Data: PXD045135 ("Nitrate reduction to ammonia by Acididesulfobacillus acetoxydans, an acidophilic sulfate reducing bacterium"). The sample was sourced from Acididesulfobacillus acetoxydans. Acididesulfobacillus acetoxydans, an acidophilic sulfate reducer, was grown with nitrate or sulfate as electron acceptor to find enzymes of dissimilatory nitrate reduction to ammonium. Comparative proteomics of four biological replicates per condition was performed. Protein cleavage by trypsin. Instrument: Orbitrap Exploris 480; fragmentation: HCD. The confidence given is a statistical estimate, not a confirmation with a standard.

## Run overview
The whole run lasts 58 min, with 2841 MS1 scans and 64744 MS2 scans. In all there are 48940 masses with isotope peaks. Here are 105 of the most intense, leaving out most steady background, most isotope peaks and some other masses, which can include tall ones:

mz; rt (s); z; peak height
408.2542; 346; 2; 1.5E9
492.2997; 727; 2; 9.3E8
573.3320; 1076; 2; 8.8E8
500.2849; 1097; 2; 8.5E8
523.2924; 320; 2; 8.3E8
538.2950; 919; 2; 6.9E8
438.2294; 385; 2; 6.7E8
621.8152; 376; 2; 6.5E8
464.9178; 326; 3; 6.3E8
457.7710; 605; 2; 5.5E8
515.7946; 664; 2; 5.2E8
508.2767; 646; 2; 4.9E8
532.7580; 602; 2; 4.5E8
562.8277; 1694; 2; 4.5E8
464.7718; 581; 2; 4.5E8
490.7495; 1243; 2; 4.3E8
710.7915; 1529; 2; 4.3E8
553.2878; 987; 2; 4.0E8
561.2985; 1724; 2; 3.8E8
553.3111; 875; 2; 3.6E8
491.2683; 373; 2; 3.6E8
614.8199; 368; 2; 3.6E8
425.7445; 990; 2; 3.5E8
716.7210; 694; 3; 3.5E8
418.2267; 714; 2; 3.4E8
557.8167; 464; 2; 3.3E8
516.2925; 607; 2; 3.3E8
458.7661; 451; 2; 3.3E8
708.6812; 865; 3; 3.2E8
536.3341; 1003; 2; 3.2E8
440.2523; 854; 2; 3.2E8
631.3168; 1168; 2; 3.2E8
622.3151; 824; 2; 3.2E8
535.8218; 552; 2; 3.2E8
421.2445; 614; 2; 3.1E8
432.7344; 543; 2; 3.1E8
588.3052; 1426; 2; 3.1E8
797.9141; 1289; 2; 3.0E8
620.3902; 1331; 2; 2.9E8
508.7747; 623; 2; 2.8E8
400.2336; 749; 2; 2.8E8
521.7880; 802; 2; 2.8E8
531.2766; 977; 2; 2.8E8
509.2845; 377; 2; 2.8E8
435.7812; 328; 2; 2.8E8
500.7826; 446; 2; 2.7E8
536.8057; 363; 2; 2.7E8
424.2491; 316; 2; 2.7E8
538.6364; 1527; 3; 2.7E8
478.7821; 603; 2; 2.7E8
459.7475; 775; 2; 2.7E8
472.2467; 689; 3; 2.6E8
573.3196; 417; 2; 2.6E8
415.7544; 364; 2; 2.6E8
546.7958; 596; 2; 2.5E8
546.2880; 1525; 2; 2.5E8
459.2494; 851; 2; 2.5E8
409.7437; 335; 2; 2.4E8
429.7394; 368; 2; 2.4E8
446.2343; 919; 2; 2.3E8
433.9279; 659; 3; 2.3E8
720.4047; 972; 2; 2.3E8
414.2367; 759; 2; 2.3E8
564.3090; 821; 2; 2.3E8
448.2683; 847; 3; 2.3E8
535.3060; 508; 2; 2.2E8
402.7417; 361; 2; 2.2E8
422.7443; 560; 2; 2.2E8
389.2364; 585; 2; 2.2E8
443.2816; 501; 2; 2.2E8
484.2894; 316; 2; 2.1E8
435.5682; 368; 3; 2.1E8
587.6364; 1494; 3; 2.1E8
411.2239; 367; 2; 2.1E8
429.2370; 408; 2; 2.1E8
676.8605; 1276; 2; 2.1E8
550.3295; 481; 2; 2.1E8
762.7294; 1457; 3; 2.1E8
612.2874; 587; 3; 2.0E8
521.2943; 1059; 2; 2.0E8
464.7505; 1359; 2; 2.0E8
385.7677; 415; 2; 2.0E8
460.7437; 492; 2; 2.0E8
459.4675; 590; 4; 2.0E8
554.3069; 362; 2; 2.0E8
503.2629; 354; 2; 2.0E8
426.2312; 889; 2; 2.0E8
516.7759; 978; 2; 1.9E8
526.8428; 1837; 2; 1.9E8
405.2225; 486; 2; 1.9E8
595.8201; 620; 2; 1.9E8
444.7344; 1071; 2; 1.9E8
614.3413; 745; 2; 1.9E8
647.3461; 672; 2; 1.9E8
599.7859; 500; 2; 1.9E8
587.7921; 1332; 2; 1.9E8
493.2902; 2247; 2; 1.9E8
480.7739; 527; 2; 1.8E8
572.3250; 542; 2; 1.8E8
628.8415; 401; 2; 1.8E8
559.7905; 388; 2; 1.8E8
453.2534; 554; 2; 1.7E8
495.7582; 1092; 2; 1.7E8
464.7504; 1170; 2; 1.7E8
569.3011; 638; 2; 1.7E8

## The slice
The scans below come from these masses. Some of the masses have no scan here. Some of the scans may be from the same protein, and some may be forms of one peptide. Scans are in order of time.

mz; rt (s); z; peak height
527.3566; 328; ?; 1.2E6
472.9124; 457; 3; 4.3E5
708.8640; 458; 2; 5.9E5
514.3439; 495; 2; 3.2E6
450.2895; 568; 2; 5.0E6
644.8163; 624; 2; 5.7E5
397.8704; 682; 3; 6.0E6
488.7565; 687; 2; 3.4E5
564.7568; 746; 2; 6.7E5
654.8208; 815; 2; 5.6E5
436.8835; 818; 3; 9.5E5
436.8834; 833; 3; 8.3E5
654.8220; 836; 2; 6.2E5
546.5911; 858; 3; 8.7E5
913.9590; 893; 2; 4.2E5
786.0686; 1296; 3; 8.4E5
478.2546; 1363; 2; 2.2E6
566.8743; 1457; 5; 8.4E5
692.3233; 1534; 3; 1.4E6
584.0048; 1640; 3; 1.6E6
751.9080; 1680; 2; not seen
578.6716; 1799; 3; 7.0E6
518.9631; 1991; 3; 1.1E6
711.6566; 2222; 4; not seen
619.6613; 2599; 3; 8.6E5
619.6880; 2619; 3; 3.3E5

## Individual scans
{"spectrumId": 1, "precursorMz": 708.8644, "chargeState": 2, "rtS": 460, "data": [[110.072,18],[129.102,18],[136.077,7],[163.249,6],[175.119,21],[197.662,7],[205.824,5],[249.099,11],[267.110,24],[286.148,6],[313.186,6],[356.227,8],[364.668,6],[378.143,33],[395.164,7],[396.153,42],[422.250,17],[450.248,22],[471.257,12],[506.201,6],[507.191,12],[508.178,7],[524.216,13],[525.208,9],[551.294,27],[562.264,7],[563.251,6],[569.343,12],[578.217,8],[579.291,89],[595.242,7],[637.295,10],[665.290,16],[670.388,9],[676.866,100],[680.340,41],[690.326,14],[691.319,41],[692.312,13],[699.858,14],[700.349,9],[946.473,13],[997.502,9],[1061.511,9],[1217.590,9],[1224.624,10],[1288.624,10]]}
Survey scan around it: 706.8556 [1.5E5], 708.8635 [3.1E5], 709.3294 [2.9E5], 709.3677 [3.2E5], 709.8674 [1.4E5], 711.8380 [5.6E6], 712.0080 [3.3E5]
Suggested sequence: KAGVDM(ox)ETPTPVR - 0.99
From: Oligopeptidase F (DEACI_1797, A0A8S0WN92)
Fragment annotation:
m/z 175.119: y1
m/z 569.343: y5
m/z 670.388: y6
m/z 946.473: y8
m/z 1061.511: y9
m/z 1217.590: y11
m/z 1288.624: y12
m/z 356.227: b4
m/z 471.257: b5
m/z 997.502: y9-CH4SO
m/z 1224.624: y12-CH4SO
m/z 676.866: p-CH4SO++
m/z 699.858: p-H2O++
m/z 700.349: p-NH3++

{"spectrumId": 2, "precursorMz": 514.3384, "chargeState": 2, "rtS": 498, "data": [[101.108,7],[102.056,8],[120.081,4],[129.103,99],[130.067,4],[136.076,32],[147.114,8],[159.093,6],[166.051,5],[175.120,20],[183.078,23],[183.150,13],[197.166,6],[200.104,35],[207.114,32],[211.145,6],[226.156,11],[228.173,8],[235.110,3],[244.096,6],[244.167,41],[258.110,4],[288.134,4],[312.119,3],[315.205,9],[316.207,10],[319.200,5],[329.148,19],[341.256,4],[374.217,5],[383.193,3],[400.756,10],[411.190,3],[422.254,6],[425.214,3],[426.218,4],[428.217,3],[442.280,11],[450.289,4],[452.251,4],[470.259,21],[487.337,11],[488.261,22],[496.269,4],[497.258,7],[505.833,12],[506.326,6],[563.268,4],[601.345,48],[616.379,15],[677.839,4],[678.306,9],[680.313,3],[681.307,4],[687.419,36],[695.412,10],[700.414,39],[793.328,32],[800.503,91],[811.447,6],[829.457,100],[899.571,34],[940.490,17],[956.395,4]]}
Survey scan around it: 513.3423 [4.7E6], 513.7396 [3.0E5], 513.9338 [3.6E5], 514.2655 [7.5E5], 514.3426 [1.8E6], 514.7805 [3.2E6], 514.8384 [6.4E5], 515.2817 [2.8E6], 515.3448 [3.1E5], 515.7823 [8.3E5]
Suggested sequence: KVLAEALKR - 0.99
From: Bacterial regulatory proteins, tetR family (DEACI_2924, A0A8S0XYY8)
Fragment annotation:
m/z 175.120: y1
m/z 487.337: y4
m/z 616.379: y5
m/z 687.419: y6
m/z 800.503: y7
m/z 400.756: y7++
m/z 899.571: y8
m/z 450.289: y8++
m/z 228.173: b2
m/z 341.256: b3
m/z 211.145: b2-NH3
m/z 101.108: a1
m/z 102.056: imm. E

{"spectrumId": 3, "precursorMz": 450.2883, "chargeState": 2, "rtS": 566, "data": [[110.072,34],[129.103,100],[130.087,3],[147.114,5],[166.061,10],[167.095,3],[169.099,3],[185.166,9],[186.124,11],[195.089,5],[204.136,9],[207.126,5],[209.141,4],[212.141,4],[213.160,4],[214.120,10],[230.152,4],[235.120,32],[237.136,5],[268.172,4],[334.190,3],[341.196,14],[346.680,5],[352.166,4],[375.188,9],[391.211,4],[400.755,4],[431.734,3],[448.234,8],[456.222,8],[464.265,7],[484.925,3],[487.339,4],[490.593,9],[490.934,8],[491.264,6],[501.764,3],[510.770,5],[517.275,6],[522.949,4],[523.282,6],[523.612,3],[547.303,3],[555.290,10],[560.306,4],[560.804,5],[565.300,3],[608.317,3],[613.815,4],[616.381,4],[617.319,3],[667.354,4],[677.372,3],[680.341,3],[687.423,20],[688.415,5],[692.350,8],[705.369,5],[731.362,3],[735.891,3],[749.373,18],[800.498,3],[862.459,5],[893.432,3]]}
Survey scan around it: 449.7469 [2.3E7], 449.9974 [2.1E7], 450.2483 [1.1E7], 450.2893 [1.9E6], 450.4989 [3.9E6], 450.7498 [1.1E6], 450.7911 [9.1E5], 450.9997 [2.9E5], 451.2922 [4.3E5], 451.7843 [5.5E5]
Against scan 2, the neutral mass is about 128.10 Da lighter. Recurring here: that scan's y4, y5, y6, y7 and y7++. Shifted by that mass: scan 2's b3 to 213.160 (b2 here).
Suggested sequence: VLAEALKR - 0.90
From: Bacterial regulatory proteins, tetR family (DEACI_2924, A0A8S0XYY8)
Fragment annotation:
m/z 487.339: y4
m/z 616.381: y5
m/z 687.423: y6
m/z 800.498: y7
m/z 400.755: y7++
m/z 213.160: b2
m/z 185.166: a2
Likely also present: TKPHVNVGTIGHVDHGK (4+), giving y1 147.114, y2 204.136, b2 230.152, y3 341.196, y4 456.222, b4 464.265, y5 555.290, b6 677.372, y6 692.350, y7 749.373, y8 862.459

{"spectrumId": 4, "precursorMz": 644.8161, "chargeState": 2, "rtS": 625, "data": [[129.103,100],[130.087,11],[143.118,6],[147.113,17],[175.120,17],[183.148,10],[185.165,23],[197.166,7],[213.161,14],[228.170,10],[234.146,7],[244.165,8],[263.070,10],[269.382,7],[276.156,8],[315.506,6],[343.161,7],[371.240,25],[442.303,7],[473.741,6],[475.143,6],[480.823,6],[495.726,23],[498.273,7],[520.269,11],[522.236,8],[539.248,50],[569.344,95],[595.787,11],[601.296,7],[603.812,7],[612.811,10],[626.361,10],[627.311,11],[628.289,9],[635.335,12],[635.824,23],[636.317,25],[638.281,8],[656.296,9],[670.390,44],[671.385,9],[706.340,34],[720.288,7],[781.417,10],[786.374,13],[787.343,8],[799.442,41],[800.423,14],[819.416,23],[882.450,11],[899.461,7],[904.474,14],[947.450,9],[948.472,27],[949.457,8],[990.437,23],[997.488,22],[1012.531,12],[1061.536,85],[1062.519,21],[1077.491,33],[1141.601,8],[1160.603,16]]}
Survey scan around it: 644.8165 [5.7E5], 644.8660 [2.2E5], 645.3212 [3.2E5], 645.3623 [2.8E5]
Compared with scan 1, this peptide measures about 128.10 Da lighter. The peaks in common include scan 1's y1, y5 and y6. Moved by the same mass: that scan's b5 to 343.161 (b4 here).
Suggested sequence: AGVDM(ox)ETPTPVR - 0.99
From: Oligopeptidase F (DEACI_1797, A0A8S0WN92)
Fragment annotation:
m/z 175.120: y1
m/z 371.240: y3
m/z 569.344: y5
m/z 670.390: y6
m/z 799.442: y7
m/z 473.741: y8++
m/z 343.161: b4
m/z 720.288: b7
m/z 781.417: y7-H2O
m/z 522.236: y9-H2O++

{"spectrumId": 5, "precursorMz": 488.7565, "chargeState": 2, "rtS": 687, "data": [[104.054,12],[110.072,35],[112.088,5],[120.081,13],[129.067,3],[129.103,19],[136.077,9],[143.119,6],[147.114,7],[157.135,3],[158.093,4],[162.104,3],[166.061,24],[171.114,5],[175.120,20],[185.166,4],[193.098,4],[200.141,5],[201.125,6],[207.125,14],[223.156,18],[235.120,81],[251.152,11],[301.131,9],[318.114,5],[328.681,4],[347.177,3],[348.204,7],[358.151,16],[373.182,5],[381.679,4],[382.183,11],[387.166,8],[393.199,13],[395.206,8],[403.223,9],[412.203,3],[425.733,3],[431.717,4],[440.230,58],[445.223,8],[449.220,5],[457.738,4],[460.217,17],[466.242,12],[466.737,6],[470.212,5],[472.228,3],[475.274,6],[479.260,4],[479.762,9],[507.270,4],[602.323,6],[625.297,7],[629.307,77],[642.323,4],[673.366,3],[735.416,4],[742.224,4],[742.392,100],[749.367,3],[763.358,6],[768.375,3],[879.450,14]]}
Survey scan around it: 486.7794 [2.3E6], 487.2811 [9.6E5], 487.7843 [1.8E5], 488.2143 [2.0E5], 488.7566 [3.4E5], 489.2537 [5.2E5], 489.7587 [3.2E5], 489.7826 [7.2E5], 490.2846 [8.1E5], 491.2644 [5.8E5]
Suggested sequence: PHIYAGYR - 0.99
From: Oligopeptidase F (DEACI_1797, A0A8S0WN92)
Fragment annotation:
m/z 175.120: y1
m/z 395.206: y3
m/z 466.242: y4
m/z 629.307: y5
m/z 742.392: y6
m/z 879.450: y7
m/z 440.230: y7++
m/z 235.120: b2
m/z 348.204: b3
m/z 158.093: y1-NH3
m/z 449.220: y4-NH3
m/z 431.717: y7-NH3++
m/z 207.125: a2
m/z 129.067: int AG
m/z 223.156: int HI-CO
m/z 251.152: int HI
m/z 110.072: imm. H
m/z 112.088: imm. R-NH3
m/z 136.077: imm. Y

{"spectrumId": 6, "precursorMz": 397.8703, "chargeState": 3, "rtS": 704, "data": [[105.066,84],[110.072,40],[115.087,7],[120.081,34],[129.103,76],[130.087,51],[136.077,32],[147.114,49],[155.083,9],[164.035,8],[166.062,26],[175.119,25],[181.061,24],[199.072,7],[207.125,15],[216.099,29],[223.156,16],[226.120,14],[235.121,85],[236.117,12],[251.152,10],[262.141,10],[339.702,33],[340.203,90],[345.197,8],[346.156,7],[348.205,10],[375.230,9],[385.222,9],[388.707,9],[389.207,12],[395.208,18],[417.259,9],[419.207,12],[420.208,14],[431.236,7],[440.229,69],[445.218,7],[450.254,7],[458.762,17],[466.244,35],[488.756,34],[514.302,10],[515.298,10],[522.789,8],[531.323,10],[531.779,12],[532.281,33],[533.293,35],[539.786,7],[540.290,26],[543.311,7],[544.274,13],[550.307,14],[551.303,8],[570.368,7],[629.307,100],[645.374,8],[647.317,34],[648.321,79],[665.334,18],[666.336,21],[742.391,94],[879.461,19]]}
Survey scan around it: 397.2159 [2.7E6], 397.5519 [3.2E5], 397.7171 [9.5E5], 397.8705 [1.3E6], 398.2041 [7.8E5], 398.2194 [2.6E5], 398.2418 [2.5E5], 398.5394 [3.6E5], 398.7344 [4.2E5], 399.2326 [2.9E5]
Against scan 5, the neutral mass is about 215.09 Da heavier. Recurring here: that scan's y1, y3, y4, y5, y6 and y7++.
Suggested sequence: SQPHIYAGYR - 0.99
From: Oligopeptidase F (DEACI_1797, A0A8S0WN92)
Fragment annotation:
m/z 175.119: y1
m/z 395.208: y3
m/z 466.244: y4
m/z 629.307: y5
m/z 742.391: y6
m/z 440.229: y7++
m/z 488.756: y8++
m/z 216.099: b2
m/z 544.274: y9-NH3++
m/z 199.072: b2-NH3
m/z 348.205: int PHI
m/z 110.072: imm. H
m/z 136.077: imm. Y

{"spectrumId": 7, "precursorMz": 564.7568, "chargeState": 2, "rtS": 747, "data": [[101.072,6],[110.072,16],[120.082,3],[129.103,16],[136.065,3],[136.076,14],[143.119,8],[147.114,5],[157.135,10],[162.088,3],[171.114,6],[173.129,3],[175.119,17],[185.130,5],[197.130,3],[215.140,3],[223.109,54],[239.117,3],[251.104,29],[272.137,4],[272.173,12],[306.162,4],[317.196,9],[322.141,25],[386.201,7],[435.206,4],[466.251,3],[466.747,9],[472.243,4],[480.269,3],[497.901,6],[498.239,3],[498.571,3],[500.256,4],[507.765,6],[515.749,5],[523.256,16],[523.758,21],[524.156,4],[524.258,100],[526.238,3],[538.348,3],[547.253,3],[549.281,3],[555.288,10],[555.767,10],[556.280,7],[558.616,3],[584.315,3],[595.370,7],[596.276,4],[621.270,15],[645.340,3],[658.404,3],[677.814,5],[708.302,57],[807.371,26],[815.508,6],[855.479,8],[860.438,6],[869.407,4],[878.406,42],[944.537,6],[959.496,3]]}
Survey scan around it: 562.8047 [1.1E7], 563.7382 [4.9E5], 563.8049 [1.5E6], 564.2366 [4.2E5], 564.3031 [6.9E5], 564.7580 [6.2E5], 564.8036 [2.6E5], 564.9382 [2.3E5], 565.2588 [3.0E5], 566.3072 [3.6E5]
Suggested sequence: SYAVSGEEMR - 0.99
From: 4Fe-4S binding domain protein (DEACI_1495, A0A8S0VX41)
Fragment annotation:
m/z 175.119: y1
m/z 306.162: y2
m/z 435.206: y3
m/z 621.270: y5
m/z 708.302: y6
m/z 807.371: y7
m/z 878.406: y8
m/z 251.104: b2
m/z 322.141: b3
m/z 547.253: b6-H2O
m/z 223.109: a2
m/z 143.119: int AV-CO
m/z 171.114: int AV
m/z 136.076: imm. Y

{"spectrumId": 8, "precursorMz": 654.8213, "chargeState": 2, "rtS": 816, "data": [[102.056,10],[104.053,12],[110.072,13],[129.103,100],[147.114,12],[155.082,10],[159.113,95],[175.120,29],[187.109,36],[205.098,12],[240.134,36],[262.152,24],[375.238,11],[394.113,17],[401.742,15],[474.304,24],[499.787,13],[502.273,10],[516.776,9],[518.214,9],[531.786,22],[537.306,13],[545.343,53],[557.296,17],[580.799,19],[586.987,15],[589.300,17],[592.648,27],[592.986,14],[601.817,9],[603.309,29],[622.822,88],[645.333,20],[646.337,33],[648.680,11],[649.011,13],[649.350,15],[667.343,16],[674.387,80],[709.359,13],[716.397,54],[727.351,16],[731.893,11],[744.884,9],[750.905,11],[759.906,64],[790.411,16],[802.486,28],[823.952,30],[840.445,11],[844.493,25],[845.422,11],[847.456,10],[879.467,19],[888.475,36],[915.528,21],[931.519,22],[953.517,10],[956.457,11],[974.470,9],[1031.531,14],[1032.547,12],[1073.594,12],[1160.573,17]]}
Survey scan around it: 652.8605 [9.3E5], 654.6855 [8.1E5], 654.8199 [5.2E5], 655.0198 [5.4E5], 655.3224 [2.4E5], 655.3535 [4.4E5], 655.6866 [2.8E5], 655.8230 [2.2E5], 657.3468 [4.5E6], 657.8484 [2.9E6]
Suggested sequence: MDM(ox)AKIEEAVR - 0.99
From: GTP cyclohydrolase 1 (folE, A0A8S0WFR2)
Fragment annotation:
m/z 175.120: y1
m/z 603.309: y5
m/z 716.397: y6
m/z 844.493: y7
m/z 915.528: y8
m/z 531.786: y9++
m/z 589.300: y10++
m/z 394.113: b3
m/z 499.787: y9-CH4SO++
m/z 1160.573: y10-NH3
m/z 622.822: p-CH4SO++
m/z 102.056: imm. E
m/z 104.053: imm. M
Likely also present: SVEKGKMEAAEKEAVLSR (3+), giving b2 187.109, y2 262.152, y3 375.238, y4 474.304, y5 545.343, y6 674.387, y7 802.486, y8 931.519, y10 1073.594

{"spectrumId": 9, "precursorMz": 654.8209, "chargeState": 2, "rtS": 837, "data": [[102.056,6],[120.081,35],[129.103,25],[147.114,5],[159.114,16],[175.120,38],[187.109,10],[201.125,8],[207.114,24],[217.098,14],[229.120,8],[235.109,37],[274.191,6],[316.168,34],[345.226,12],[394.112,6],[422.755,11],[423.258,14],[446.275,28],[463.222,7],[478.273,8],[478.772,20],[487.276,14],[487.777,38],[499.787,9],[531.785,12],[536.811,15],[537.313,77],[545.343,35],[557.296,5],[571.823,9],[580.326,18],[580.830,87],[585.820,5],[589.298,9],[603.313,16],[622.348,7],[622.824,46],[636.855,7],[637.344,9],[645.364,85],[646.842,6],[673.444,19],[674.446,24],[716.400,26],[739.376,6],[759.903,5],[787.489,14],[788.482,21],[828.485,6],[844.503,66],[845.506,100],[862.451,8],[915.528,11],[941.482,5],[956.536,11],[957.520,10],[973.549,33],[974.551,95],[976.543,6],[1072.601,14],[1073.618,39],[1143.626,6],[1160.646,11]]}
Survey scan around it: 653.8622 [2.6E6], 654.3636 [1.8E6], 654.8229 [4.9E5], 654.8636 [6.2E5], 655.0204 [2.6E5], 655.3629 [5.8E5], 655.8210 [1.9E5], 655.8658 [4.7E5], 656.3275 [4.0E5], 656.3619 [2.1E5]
The same precursor as scan 8 and at about the same time. Shared peaks include that scan's b3, y1, y5, y6, y7, y8, y9++ and y10++.
Suggested sequence: MDM(ox)AKIEEAVR - 0.90
From: GTP cyclohydrolase 1 (folE, A0A8S0WFR2)
Fragment annotation:
m/z 175.120: y1
m/z 274.191: y2
m/z 345.226: y3
m/z 603.313: y5
m/z 716.400: y6
m/z 844.503: y7
m/z 422.755: y7++
m/z 915.528: y8
m/z 531.785: y9++
m/z 589.298: y10++
m/z 394.112: b3
m/z 499.787: y9-CH4SO++
m/z 622.824: p-CH4SO++
m/z 102.056: imm. E
Likely also present: FSVEGNKVTAVR (2+), giving b2 235.109, y4 446.275, b4 463.222, y5 545.343, y6 673.444, y9 973.549

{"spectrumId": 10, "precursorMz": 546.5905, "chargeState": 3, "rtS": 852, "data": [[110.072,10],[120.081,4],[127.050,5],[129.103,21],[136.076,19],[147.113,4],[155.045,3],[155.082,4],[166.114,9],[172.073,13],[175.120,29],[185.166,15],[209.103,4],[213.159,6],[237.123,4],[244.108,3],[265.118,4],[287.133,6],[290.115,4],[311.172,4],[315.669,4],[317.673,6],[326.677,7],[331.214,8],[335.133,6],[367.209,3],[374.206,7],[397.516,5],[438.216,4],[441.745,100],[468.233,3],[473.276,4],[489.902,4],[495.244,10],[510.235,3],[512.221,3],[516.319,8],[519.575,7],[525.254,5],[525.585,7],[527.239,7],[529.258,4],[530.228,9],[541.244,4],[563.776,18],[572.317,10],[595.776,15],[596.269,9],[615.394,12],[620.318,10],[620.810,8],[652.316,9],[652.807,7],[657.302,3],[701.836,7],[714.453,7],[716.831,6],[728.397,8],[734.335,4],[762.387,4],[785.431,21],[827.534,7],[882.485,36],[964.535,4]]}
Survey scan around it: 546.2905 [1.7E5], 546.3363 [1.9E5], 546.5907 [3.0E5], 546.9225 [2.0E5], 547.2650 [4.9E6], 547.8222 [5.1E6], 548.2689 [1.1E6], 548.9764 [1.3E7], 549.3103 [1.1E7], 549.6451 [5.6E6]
Suggested sequence: GNYLHFM(ox)ESPDRR - 0.99
From: Oligopeptidase F (DEACI_1797, A0A8S0WN92)
Fragment annotation:
m/z 175.120: y1
m/z 331.214: y2
m/z 166.114: y2++
m/z 315.669: y5++
m/z 527.239: y8++
m/z 595.776: y9++
m/z 652.316: y10++
m/z 172.073: b2
m/z 335.133: b3
m/z 495.244: y8-CH4SO++
m/z 563.776: y9-CH4SO++
m/z 620.318: y10-CH4SO++
m/z 155.045: b2-NH3
m/z 525.254: p-CH4SO+++
m/z 110.072: imm. H
m/z 120.081: imm. F
m/z 136.076: imm. Y
m/z 525.585: p-CH4SO+++ iso1

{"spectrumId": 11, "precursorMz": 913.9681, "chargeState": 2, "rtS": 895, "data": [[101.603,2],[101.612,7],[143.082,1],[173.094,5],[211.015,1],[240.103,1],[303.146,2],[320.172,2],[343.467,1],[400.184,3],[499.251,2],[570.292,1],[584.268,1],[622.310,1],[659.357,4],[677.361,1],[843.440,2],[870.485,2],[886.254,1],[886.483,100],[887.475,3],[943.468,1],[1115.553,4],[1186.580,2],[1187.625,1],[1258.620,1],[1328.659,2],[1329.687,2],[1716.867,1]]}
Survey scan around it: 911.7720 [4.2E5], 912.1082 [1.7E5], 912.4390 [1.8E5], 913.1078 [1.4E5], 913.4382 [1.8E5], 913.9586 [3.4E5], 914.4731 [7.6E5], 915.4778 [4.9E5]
Suggested sequence: AAEQVAAAPSHPLPAENPG - 0.90
From: Late competence development protein ComFB (DEACI_1335, A0A8S0W2U2)
Fragment annotation:
m/z 173.094: y2
m/z 584.268: y6
m/z 1115.553: y11
m/z 1186.580: y12
m/z 1328.659: y14
m/z 143.082: b2
m/z 400.184: b4
m/z 499.251: b5
m/z 570.292: b6

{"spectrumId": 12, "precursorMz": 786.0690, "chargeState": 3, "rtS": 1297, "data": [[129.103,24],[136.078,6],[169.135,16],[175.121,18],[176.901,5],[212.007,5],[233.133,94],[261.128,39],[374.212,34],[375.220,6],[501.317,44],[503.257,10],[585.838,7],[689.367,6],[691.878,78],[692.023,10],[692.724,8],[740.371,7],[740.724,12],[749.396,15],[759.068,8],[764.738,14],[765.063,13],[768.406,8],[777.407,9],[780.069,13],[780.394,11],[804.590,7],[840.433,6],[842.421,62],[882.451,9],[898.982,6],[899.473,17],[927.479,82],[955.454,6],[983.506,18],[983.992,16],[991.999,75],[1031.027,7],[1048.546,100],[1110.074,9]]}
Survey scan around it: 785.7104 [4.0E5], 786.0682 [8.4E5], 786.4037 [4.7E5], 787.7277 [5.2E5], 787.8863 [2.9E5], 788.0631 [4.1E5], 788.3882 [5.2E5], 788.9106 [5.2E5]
Suggested sequence: M(ox)ILEGIGEDPDREGLVDTPKR - 0.90
From: GTP cyclohydrolase 1 (folE, A0A8S0WFR2)
Fragment annotation:
m/z 175.121: y1
m/z 501.317: y4
m/z 585.838: y10++
m/z 691.878: y12++
m/z 749.396: y13++
m/z 842.421: y15++
m/z 927.479: y17++
m/z 991.999: y18++
m/z 1048.546: y19++
m/z 261.128: b2
m/z 374.212: b3
m/z 503.257: b4
m/z 233.133: a2
m/z 764.738: p-CH4SO+++
m/z 780.069: p-H2O+++
m/z 780.394: p-NH3+++

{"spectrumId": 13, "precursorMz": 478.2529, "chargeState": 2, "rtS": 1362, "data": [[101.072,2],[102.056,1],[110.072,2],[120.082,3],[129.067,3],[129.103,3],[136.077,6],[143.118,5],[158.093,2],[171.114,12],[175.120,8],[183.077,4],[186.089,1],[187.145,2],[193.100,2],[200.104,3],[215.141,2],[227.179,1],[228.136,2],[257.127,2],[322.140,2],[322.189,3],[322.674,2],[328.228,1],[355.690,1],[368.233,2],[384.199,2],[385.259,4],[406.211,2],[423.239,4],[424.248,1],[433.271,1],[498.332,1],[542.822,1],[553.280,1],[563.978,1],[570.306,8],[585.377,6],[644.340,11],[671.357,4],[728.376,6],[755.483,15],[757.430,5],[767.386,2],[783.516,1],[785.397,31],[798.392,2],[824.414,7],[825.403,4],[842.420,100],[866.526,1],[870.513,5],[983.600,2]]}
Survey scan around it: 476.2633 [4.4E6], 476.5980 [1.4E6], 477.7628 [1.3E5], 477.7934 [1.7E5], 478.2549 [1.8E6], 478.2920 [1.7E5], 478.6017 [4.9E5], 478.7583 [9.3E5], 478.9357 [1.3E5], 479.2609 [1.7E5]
Suggested sequence: IGGGTFTFR - 0.90
From: Aldose 1-/Glucose-6-phosphate 1-epimerase (DEACI_1456, A0A8S0VWF2)
Fragment annotation:
m/z 175.120: y1
m/z 322.189: y2
m/z 423.239: y3
m/z 570.306: y4
m/z 671.357: y5
m/z 728.376: y6
m/z 785.397: y7
m/z 842.420: y8
m/z 171.114: b2
m/z 228.136: b3
m/z 158.093: y1-NH3
m/z 406.211: y3-NH3
m/z 553.280: y4-NH3
m/z 355.690: y6-H2O++
m/z 767.386: y7-H2O
m/z 384.199: y7-H2O++
m/z 824.414: y8-H2O
m/z 825.403: y8-NH3
m/z 143.118: a2
m/z 120.082: imm. F
Likely also present: AGGYTLLLPKEDR (3+), giving b2 129.067, b3 186.089, y5 644.340, y6 757.430, y7 870.513, y8 983.600

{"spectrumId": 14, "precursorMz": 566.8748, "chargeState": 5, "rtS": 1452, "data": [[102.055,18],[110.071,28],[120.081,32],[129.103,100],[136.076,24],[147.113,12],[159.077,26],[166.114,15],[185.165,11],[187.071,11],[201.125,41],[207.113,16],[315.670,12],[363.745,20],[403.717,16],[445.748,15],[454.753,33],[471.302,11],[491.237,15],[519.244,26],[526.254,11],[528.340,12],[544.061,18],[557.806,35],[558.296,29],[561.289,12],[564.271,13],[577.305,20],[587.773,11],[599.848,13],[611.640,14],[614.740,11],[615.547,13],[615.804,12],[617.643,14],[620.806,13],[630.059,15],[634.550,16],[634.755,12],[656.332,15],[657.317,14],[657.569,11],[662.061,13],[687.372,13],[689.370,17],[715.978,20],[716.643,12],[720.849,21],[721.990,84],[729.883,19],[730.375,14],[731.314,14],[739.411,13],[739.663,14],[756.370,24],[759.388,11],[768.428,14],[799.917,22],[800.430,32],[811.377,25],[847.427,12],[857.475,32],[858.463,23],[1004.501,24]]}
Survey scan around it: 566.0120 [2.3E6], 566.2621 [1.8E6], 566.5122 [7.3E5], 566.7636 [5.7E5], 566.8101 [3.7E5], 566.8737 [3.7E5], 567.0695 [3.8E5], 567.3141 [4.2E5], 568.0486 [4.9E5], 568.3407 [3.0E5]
Suggested sequence: DAEGHEVELTKGNYLHFMESPDRR - 0.90
From: Oligopeptidase F (DEACI_1797, A0A8S0WN92)
Fragment annotation:
m/z 166.114: y2++
m/z 315.670: y5++
m/z 519.244: y8++
m/z 587.773: y9++
m/z 811.377: y13++
m/z 617.643: y15+++
m/z 187.071: b2
m/z 159.077: a2
m/z 102.055: imm. E
m/z 110.071: imm. H
m/z 120.081: imm. F
m/z 136.076: imm. Y

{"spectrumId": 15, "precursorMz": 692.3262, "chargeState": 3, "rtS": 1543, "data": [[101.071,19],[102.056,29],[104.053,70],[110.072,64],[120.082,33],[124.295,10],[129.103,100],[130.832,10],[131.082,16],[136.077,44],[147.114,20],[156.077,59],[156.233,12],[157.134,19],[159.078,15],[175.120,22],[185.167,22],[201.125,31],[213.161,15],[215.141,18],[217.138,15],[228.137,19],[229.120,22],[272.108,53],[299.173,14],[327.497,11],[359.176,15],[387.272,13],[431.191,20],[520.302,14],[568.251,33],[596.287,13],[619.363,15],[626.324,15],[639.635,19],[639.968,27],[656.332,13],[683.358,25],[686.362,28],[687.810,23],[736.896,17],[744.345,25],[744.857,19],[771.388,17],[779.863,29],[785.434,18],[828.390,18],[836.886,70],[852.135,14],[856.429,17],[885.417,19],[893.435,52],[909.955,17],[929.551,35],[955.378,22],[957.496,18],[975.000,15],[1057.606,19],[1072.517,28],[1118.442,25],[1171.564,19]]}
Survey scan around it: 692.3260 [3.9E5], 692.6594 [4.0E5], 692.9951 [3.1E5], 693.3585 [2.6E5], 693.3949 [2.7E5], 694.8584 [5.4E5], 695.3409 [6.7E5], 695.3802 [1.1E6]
Suggested sequence: GTMLNALKQYEEEHSSTH - 0.99
From: Bacterial regulatory proteins, tetR family (DEACI_2924, A0A8S0XYY8)
Fragment annotation:
m/z 156.077: y1
m/z 431.191: y4
m/z 568.251: y5
m/z 955.378: y8
m/z 1118.442: y9
m/z 687.810: y11++
m/z 744.345: y12++
m/z 779.863: y13++
m/z 836.886: y14++
m/z 893.435: y15++
m/z 639.635: y16+++
m/z 159.078: b2
m/z 272.108: b3-H2O
m/z 683.358: b7-H2O
m/z 131.082: a2
m/z 228.137: int LN
m/z 299.173: int LNA
m/z 359.176: int MLN
m/z 101.071: imm. Q
m/z 102.056: imm. E
m/z 104.053: imm. M
m/z 110.072: imm. H
m/z 136.077: imm. Y
m/z 639.968: y16+++ iso1

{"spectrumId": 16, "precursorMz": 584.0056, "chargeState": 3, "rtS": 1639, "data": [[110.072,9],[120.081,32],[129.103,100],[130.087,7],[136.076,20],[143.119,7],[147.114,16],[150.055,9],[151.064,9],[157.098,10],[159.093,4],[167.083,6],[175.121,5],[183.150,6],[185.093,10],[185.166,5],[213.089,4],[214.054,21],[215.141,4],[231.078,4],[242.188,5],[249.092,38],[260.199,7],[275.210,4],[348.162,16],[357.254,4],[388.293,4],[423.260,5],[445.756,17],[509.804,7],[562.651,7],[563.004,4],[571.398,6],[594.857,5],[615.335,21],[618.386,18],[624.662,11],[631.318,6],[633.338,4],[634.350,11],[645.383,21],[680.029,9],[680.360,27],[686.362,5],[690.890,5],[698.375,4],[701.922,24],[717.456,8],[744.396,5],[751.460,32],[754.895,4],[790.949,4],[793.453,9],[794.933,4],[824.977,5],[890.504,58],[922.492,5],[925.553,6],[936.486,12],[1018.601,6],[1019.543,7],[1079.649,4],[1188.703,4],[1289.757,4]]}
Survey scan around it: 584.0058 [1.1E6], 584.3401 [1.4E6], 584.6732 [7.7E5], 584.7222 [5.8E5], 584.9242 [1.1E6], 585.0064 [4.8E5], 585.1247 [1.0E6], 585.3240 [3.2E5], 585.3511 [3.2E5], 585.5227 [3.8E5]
Suggested sequence: TM(ox)VLTGLKPLGAEYLK - 0.99
From: Oligopeptidase F (DEACI_1797, A0A8S0WN92)
Fragment annotation:
m/z 147.114: y1
m/z 260.199: y2
m/z 423.260: y3
m/z 680.360: y6
m/z 793.453: y7
m/z 890.504: y8
m/z 445.756: y8++
m/z 1018.601: y9
m/z 509.804: y9++
m/z 1188.703: y11
m/z 594.857: y11++
m/z 1289.757: y12
m/z 645.383: y12++
m/z 701.922: y13++
m/z 751.460: y14++
m/z 824.977: y15++
m/z 249.092: b2
m/z 348.162: b3
m/z 129.103: y1-H2O
m/z 130.087: y1-NH3
m/z 242.188: y2-H2O
m/z 185.093: b2-CH4SO
m/z 231.078: b2-H2O
m/z 215.141: int LT
m/z 631.318: int PLGAEY
m/z 136.076: imm. Y

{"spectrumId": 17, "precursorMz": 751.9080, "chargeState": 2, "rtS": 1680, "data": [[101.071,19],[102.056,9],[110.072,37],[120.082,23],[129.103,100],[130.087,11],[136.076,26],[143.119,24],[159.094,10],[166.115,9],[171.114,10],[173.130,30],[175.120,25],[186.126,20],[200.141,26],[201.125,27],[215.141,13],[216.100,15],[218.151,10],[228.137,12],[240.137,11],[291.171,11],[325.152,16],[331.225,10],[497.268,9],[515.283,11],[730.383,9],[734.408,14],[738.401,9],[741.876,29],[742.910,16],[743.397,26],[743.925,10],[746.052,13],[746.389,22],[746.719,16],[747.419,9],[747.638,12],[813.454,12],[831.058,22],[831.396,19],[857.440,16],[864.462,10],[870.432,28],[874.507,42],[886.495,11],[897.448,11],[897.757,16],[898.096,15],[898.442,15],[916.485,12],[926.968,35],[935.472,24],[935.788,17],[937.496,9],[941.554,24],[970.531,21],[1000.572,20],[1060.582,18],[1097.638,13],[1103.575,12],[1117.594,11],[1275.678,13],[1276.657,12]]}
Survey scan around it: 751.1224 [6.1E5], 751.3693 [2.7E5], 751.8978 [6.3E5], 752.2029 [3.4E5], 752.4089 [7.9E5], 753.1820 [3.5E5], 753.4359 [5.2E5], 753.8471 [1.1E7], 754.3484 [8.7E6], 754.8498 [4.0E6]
Suggested sequence: QVNTWGATLNASIK - 0.60 or something unlisted - 0.40
From: Oligopeptidase F (DEACI_1797, A0A8S0WN92), if the peptide is right
Fragment annotation:
m/z 874.507: y9
m/z 1060.582: y10
m/z 1275.678: y12
m/z 228.137: b2
m/z 129.103: y1-H2O
m/z 130.087: y1-NH3
m/z 515.283: y5-NH3
m/z 325.152: b3-NH3
m/z 101.071: a1
m/z 200.141: a2
m/z 742.910: p-H2O++
m/z 743.397: p-NH3++
m/z 159.094: imm. W

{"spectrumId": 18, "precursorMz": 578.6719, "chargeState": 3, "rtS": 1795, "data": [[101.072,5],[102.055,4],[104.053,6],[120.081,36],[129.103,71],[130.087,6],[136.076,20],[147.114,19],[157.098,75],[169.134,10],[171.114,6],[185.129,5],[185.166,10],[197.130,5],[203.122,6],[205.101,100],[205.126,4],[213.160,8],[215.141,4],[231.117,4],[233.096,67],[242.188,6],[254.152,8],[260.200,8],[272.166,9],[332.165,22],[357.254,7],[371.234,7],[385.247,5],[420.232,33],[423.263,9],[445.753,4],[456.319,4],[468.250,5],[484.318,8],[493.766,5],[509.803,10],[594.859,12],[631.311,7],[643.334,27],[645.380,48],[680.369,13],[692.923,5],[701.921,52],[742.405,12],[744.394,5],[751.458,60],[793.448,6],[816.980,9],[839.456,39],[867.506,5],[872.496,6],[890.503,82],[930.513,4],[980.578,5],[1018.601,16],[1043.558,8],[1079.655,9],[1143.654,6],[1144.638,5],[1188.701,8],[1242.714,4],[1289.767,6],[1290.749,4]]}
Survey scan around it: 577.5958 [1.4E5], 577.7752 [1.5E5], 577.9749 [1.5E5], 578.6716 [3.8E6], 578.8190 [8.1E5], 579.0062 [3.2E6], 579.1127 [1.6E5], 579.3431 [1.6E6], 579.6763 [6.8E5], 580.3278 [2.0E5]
Relative to scan 16, this peptide measures about 16.00 Da lighter. Shared peaks include scan 16's y9, y9++, y11, y11++, y12, y12++, y13++ and y14++. Moved by the same mass, divided by the ion's charge: scan 16's b2 to 233.096, b3 to 332.165, y15++ to 816.980.
Suggested sequence: TMVLTGLKPLGAEYLK - 0.99
From: Oligopeptidase F (DEACI_1797, A0A8S0WN92)
Fragment annotation:
m/z 147.114: y1
m/z 260.200: y2
m/z 423.263: y3
m/z 680.369: y6
m/z 793.448: y7
m/z 890.503: y8
m/z 445.753: y8++
m/z 1018.601: y9
m/z 509.803: y9++
m/z 1188.701: y11
m/z 594.859: y11++
m/z 1289.767: y12
m/z 645.380: y12++
m/z 701.921: y13++
m/z 751.458: y14++
m/z 816.980: y15++
m/z 233.096: b2
m/z 332.165: b3
m/z 129.103: y1-H2O
m/z 130.087: y1-NH3
m/z 242.188: y2-H2O
m/z 872.496: y8-H2O
m/z 692.923: y13-H2O++
m/z 205.101: a2
m/z 867.506: p++
m/z 171.114: int GL
m/z 185.166: int VL-CO
m/z 197.130: int LT-H2O
m/z 203.122: int MV-CO
m/z 213.160: int VL
m/z 215.141: int LT
m/z 231.117: int MV
m/z 371.234: int VLTG
m/z 385.247: int LTGL
m/z 468.250: int PLGAE
m/z 631.311: int PLGAEY
m/z 102.055: imm. E
m/z 104.053: imm. M
m/z 136.076: imm. Y

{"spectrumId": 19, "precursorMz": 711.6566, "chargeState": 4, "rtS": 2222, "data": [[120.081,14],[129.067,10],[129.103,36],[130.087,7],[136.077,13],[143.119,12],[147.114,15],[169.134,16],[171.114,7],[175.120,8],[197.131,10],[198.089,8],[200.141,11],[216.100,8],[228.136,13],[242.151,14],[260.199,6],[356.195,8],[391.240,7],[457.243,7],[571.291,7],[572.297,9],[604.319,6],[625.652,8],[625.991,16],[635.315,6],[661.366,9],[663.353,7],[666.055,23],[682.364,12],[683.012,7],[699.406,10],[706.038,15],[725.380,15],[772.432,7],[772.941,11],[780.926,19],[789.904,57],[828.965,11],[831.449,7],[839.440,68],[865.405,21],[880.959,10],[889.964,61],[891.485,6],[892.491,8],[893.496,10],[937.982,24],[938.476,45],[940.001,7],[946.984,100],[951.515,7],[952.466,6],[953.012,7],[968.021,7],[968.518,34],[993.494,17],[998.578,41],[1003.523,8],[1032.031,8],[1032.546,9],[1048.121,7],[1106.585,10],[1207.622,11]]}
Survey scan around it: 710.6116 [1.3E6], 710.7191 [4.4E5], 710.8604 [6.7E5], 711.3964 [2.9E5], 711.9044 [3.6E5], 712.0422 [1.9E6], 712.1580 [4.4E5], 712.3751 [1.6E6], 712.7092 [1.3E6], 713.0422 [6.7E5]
Suggested sequence: VGSATSFVVPELLALEPKRFEELRR - 0.60 or something unlisted - 0.40
From: Oligopeptidase F (DEACI_1797, A0A8S0WN92), if the peptide is right
Fragment annotation:
m/z 175.120: y1
m/z 772.432: y12++
m/z 998.578: y16++
m/z 666.055: y16+++
m/z 1048.121: y17++
m/z 831.449: y6-H2O
m/z 129.103: a2
m/z 120.081: imm. F
m/z 772.941: y12++ iso1
Likely also present: AGINTVEELTLKTEEDMIK (3+), giving b2 129.067, y1 147.114, b3 242.151, y2 260.199, b4 356.195, y3 391.240, b5 457.243, y5 635.315, y7 865.405, y8 993.494, y9 1106.585

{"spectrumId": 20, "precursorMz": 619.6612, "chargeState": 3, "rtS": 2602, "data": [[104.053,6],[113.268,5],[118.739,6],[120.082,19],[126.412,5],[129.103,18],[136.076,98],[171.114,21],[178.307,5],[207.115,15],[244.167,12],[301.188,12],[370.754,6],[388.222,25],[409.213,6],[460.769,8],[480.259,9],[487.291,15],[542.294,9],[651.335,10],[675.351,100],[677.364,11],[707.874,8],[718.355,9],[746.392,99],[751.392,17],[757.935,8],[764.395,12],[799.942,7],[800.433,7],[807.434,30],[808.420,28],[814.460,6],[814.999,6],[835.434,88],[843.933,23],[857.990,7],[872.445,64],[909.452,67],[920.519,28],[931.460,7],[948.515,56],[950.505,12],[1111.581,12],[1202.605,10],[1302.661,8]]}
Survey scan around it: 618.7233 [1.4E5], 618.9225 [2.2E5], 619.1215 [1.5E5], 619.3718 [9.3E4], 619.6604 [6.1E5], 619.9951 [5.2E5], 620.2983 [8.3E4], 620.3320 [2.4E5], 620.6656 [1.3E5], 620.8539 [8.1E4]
Suggested sequence: unidentified

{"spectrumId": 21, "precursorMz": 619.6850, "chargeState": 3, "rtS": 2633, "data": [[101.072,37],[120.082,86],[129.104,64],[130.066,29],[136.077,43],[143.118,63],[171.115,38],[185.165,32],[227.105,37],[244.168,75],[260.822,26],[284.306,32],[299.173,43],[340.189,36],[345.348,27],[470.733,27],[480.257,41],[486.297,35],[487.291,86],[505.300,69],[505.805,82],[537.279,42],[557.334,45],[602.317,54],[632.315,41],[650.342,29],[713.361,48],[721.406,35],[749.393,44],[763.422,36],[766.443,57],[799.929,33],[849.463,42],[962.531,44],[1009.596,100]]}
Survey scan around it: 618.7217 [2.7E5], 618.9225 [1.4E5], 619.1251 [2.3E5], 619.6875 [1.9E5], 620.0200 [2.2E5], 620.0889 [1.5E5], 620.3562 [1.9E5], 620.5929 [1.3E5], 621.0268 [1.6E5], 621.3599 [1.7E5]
Suggested sequence: VGSATSFVVPELLALEPK - 0.90
From: Oligopeptidase F (DEACI_1797, A0A8S0WN92)
Fragment annotation:
m/z 244.168: y2
m/z 486.297: y4
m/z 557.334: y5
m/z 1009.596: y9
m/z 505.300: y9++
m/z 721.406: y13++
m/z 749.393: b8
m/z 763.422: y14-NH3++
m/z 632.315: b7-H2O
m/z 129.104: a2
m/z 340.189: int PEL
m/z 120.082: imm. F
m/z 505.805: y9++ iso1

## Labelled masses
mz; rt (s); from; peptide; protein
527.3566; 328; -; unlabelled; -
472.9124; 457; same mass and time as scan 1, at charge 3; KAGVDM(ox)ETPTPVR; Oligopeptidase F (A0A8S0WN92)
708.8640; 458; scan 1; KAGVDM(ox)ETPTPVR; Oligopeptidase F (A0A8S0WN92)
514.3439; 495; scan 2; KVLAEALKR; Bacterial regulatory proteins, tetR family (A0A8S0XYY8)
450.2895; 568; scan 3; VLAEALKR; Bacterial regulatory proteins, tetR family (A0A8S0XYY8)
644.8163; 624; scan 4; AGVDM(ox)ETPTPVR; Oligopeptidase F (A0A8S0WN92)
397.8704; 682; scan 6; SQPHIYAGYR; Oligopeptidase F (A0A8S0WN92)
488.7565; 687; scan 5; PHIYAGYR; Oligopeptidase F (A0A8S0WN92)
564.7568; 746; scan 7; SYAVSGEEMR; 4Fe-4S binding domain protein (A0A8S0VX41)
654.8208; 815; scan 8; MDM(ox)AKIEEAVR; folE
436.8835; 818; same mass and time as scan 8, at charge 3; MDM(ox)AKIEEAVR; folE
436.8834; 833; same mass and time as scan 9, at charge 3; MDM(ox)AKIEEAVR; folE
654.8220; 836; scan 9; MDM(ox)AKIEEAVR; folE
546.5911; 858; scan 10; GNYLHFM(ox)ESPDRR; Oligopeptidase F (A0A8S0WN92)
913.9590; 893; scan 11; AAEQVAAAPSHPLPAENPG; Late competence development protein ComFB (A0A8S0W2U2)
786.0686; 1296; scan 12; M(ox)ILEGIGEDPDREGLVDTPKR; folE
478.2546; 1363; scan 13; IGGGTFTFR; Aldose 1-/Glucose-6-phosphate 1-epimerase (A0A8S0VWF2)
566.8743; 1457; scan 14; DAEGHEVELTKGNYLHFMESPDRR; Oligopeptidase F (A0A8S0WN92)
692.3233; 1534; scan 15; GTMLNALKQYEEEHSSTH; Bacterial regulatory proteins, tetR family (A0A8S0XYY8)
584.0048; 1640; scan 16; TM(ox)VLTGLKPLGAEYLK; Oligopeptidase F (A0A8S0WN92)
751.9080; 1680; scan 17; QVNTWGATLNASIK (uncertain); Oligopeptidase F (A0A8S0WN92), if the peptide is right
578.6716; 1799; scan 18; TMVLTGLKPLGAEYLK; Oligopeptidase F (A0A8S0WN92)
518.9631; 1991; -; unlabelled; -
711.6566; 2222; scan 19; VGSATSFVVPELLALEPKRFEELRR (uncertain); Oligopeptidase F (A0A8S0WN92), if the peptide is right
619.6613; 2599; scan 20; unlabelled; -
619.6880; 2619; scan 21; VGSATSFVVPELLALEPK; Oligopeptidase F (A0A8S0WN92)

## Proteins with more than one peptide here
- Scans 1, 4, 5, 6, 10, 14, 16, 18 and 21: 8 peptides of Oligopeptidase F (DEACI_1797, A0A8S0WN92). These scans cover residues 106-123, 189-212, 324-339, 404-413 and 569-581 of its 603 residues. Scans 17 and 19 may belong here too.
- Scans 2, 3 and 15: 3 peptides of Bacterial regulatory proteins, tetR family (DEACI_2924, A0A8S0XYY8). These scans cover residues 12-20 and 178-195 of its 195 residues.
- Scans 8, 9 and 12: 2 peptides of GTP cyclohydrolase 1 (folE, A0A8S0WFR2). These scans cover residues 1-32 of its 188 residues.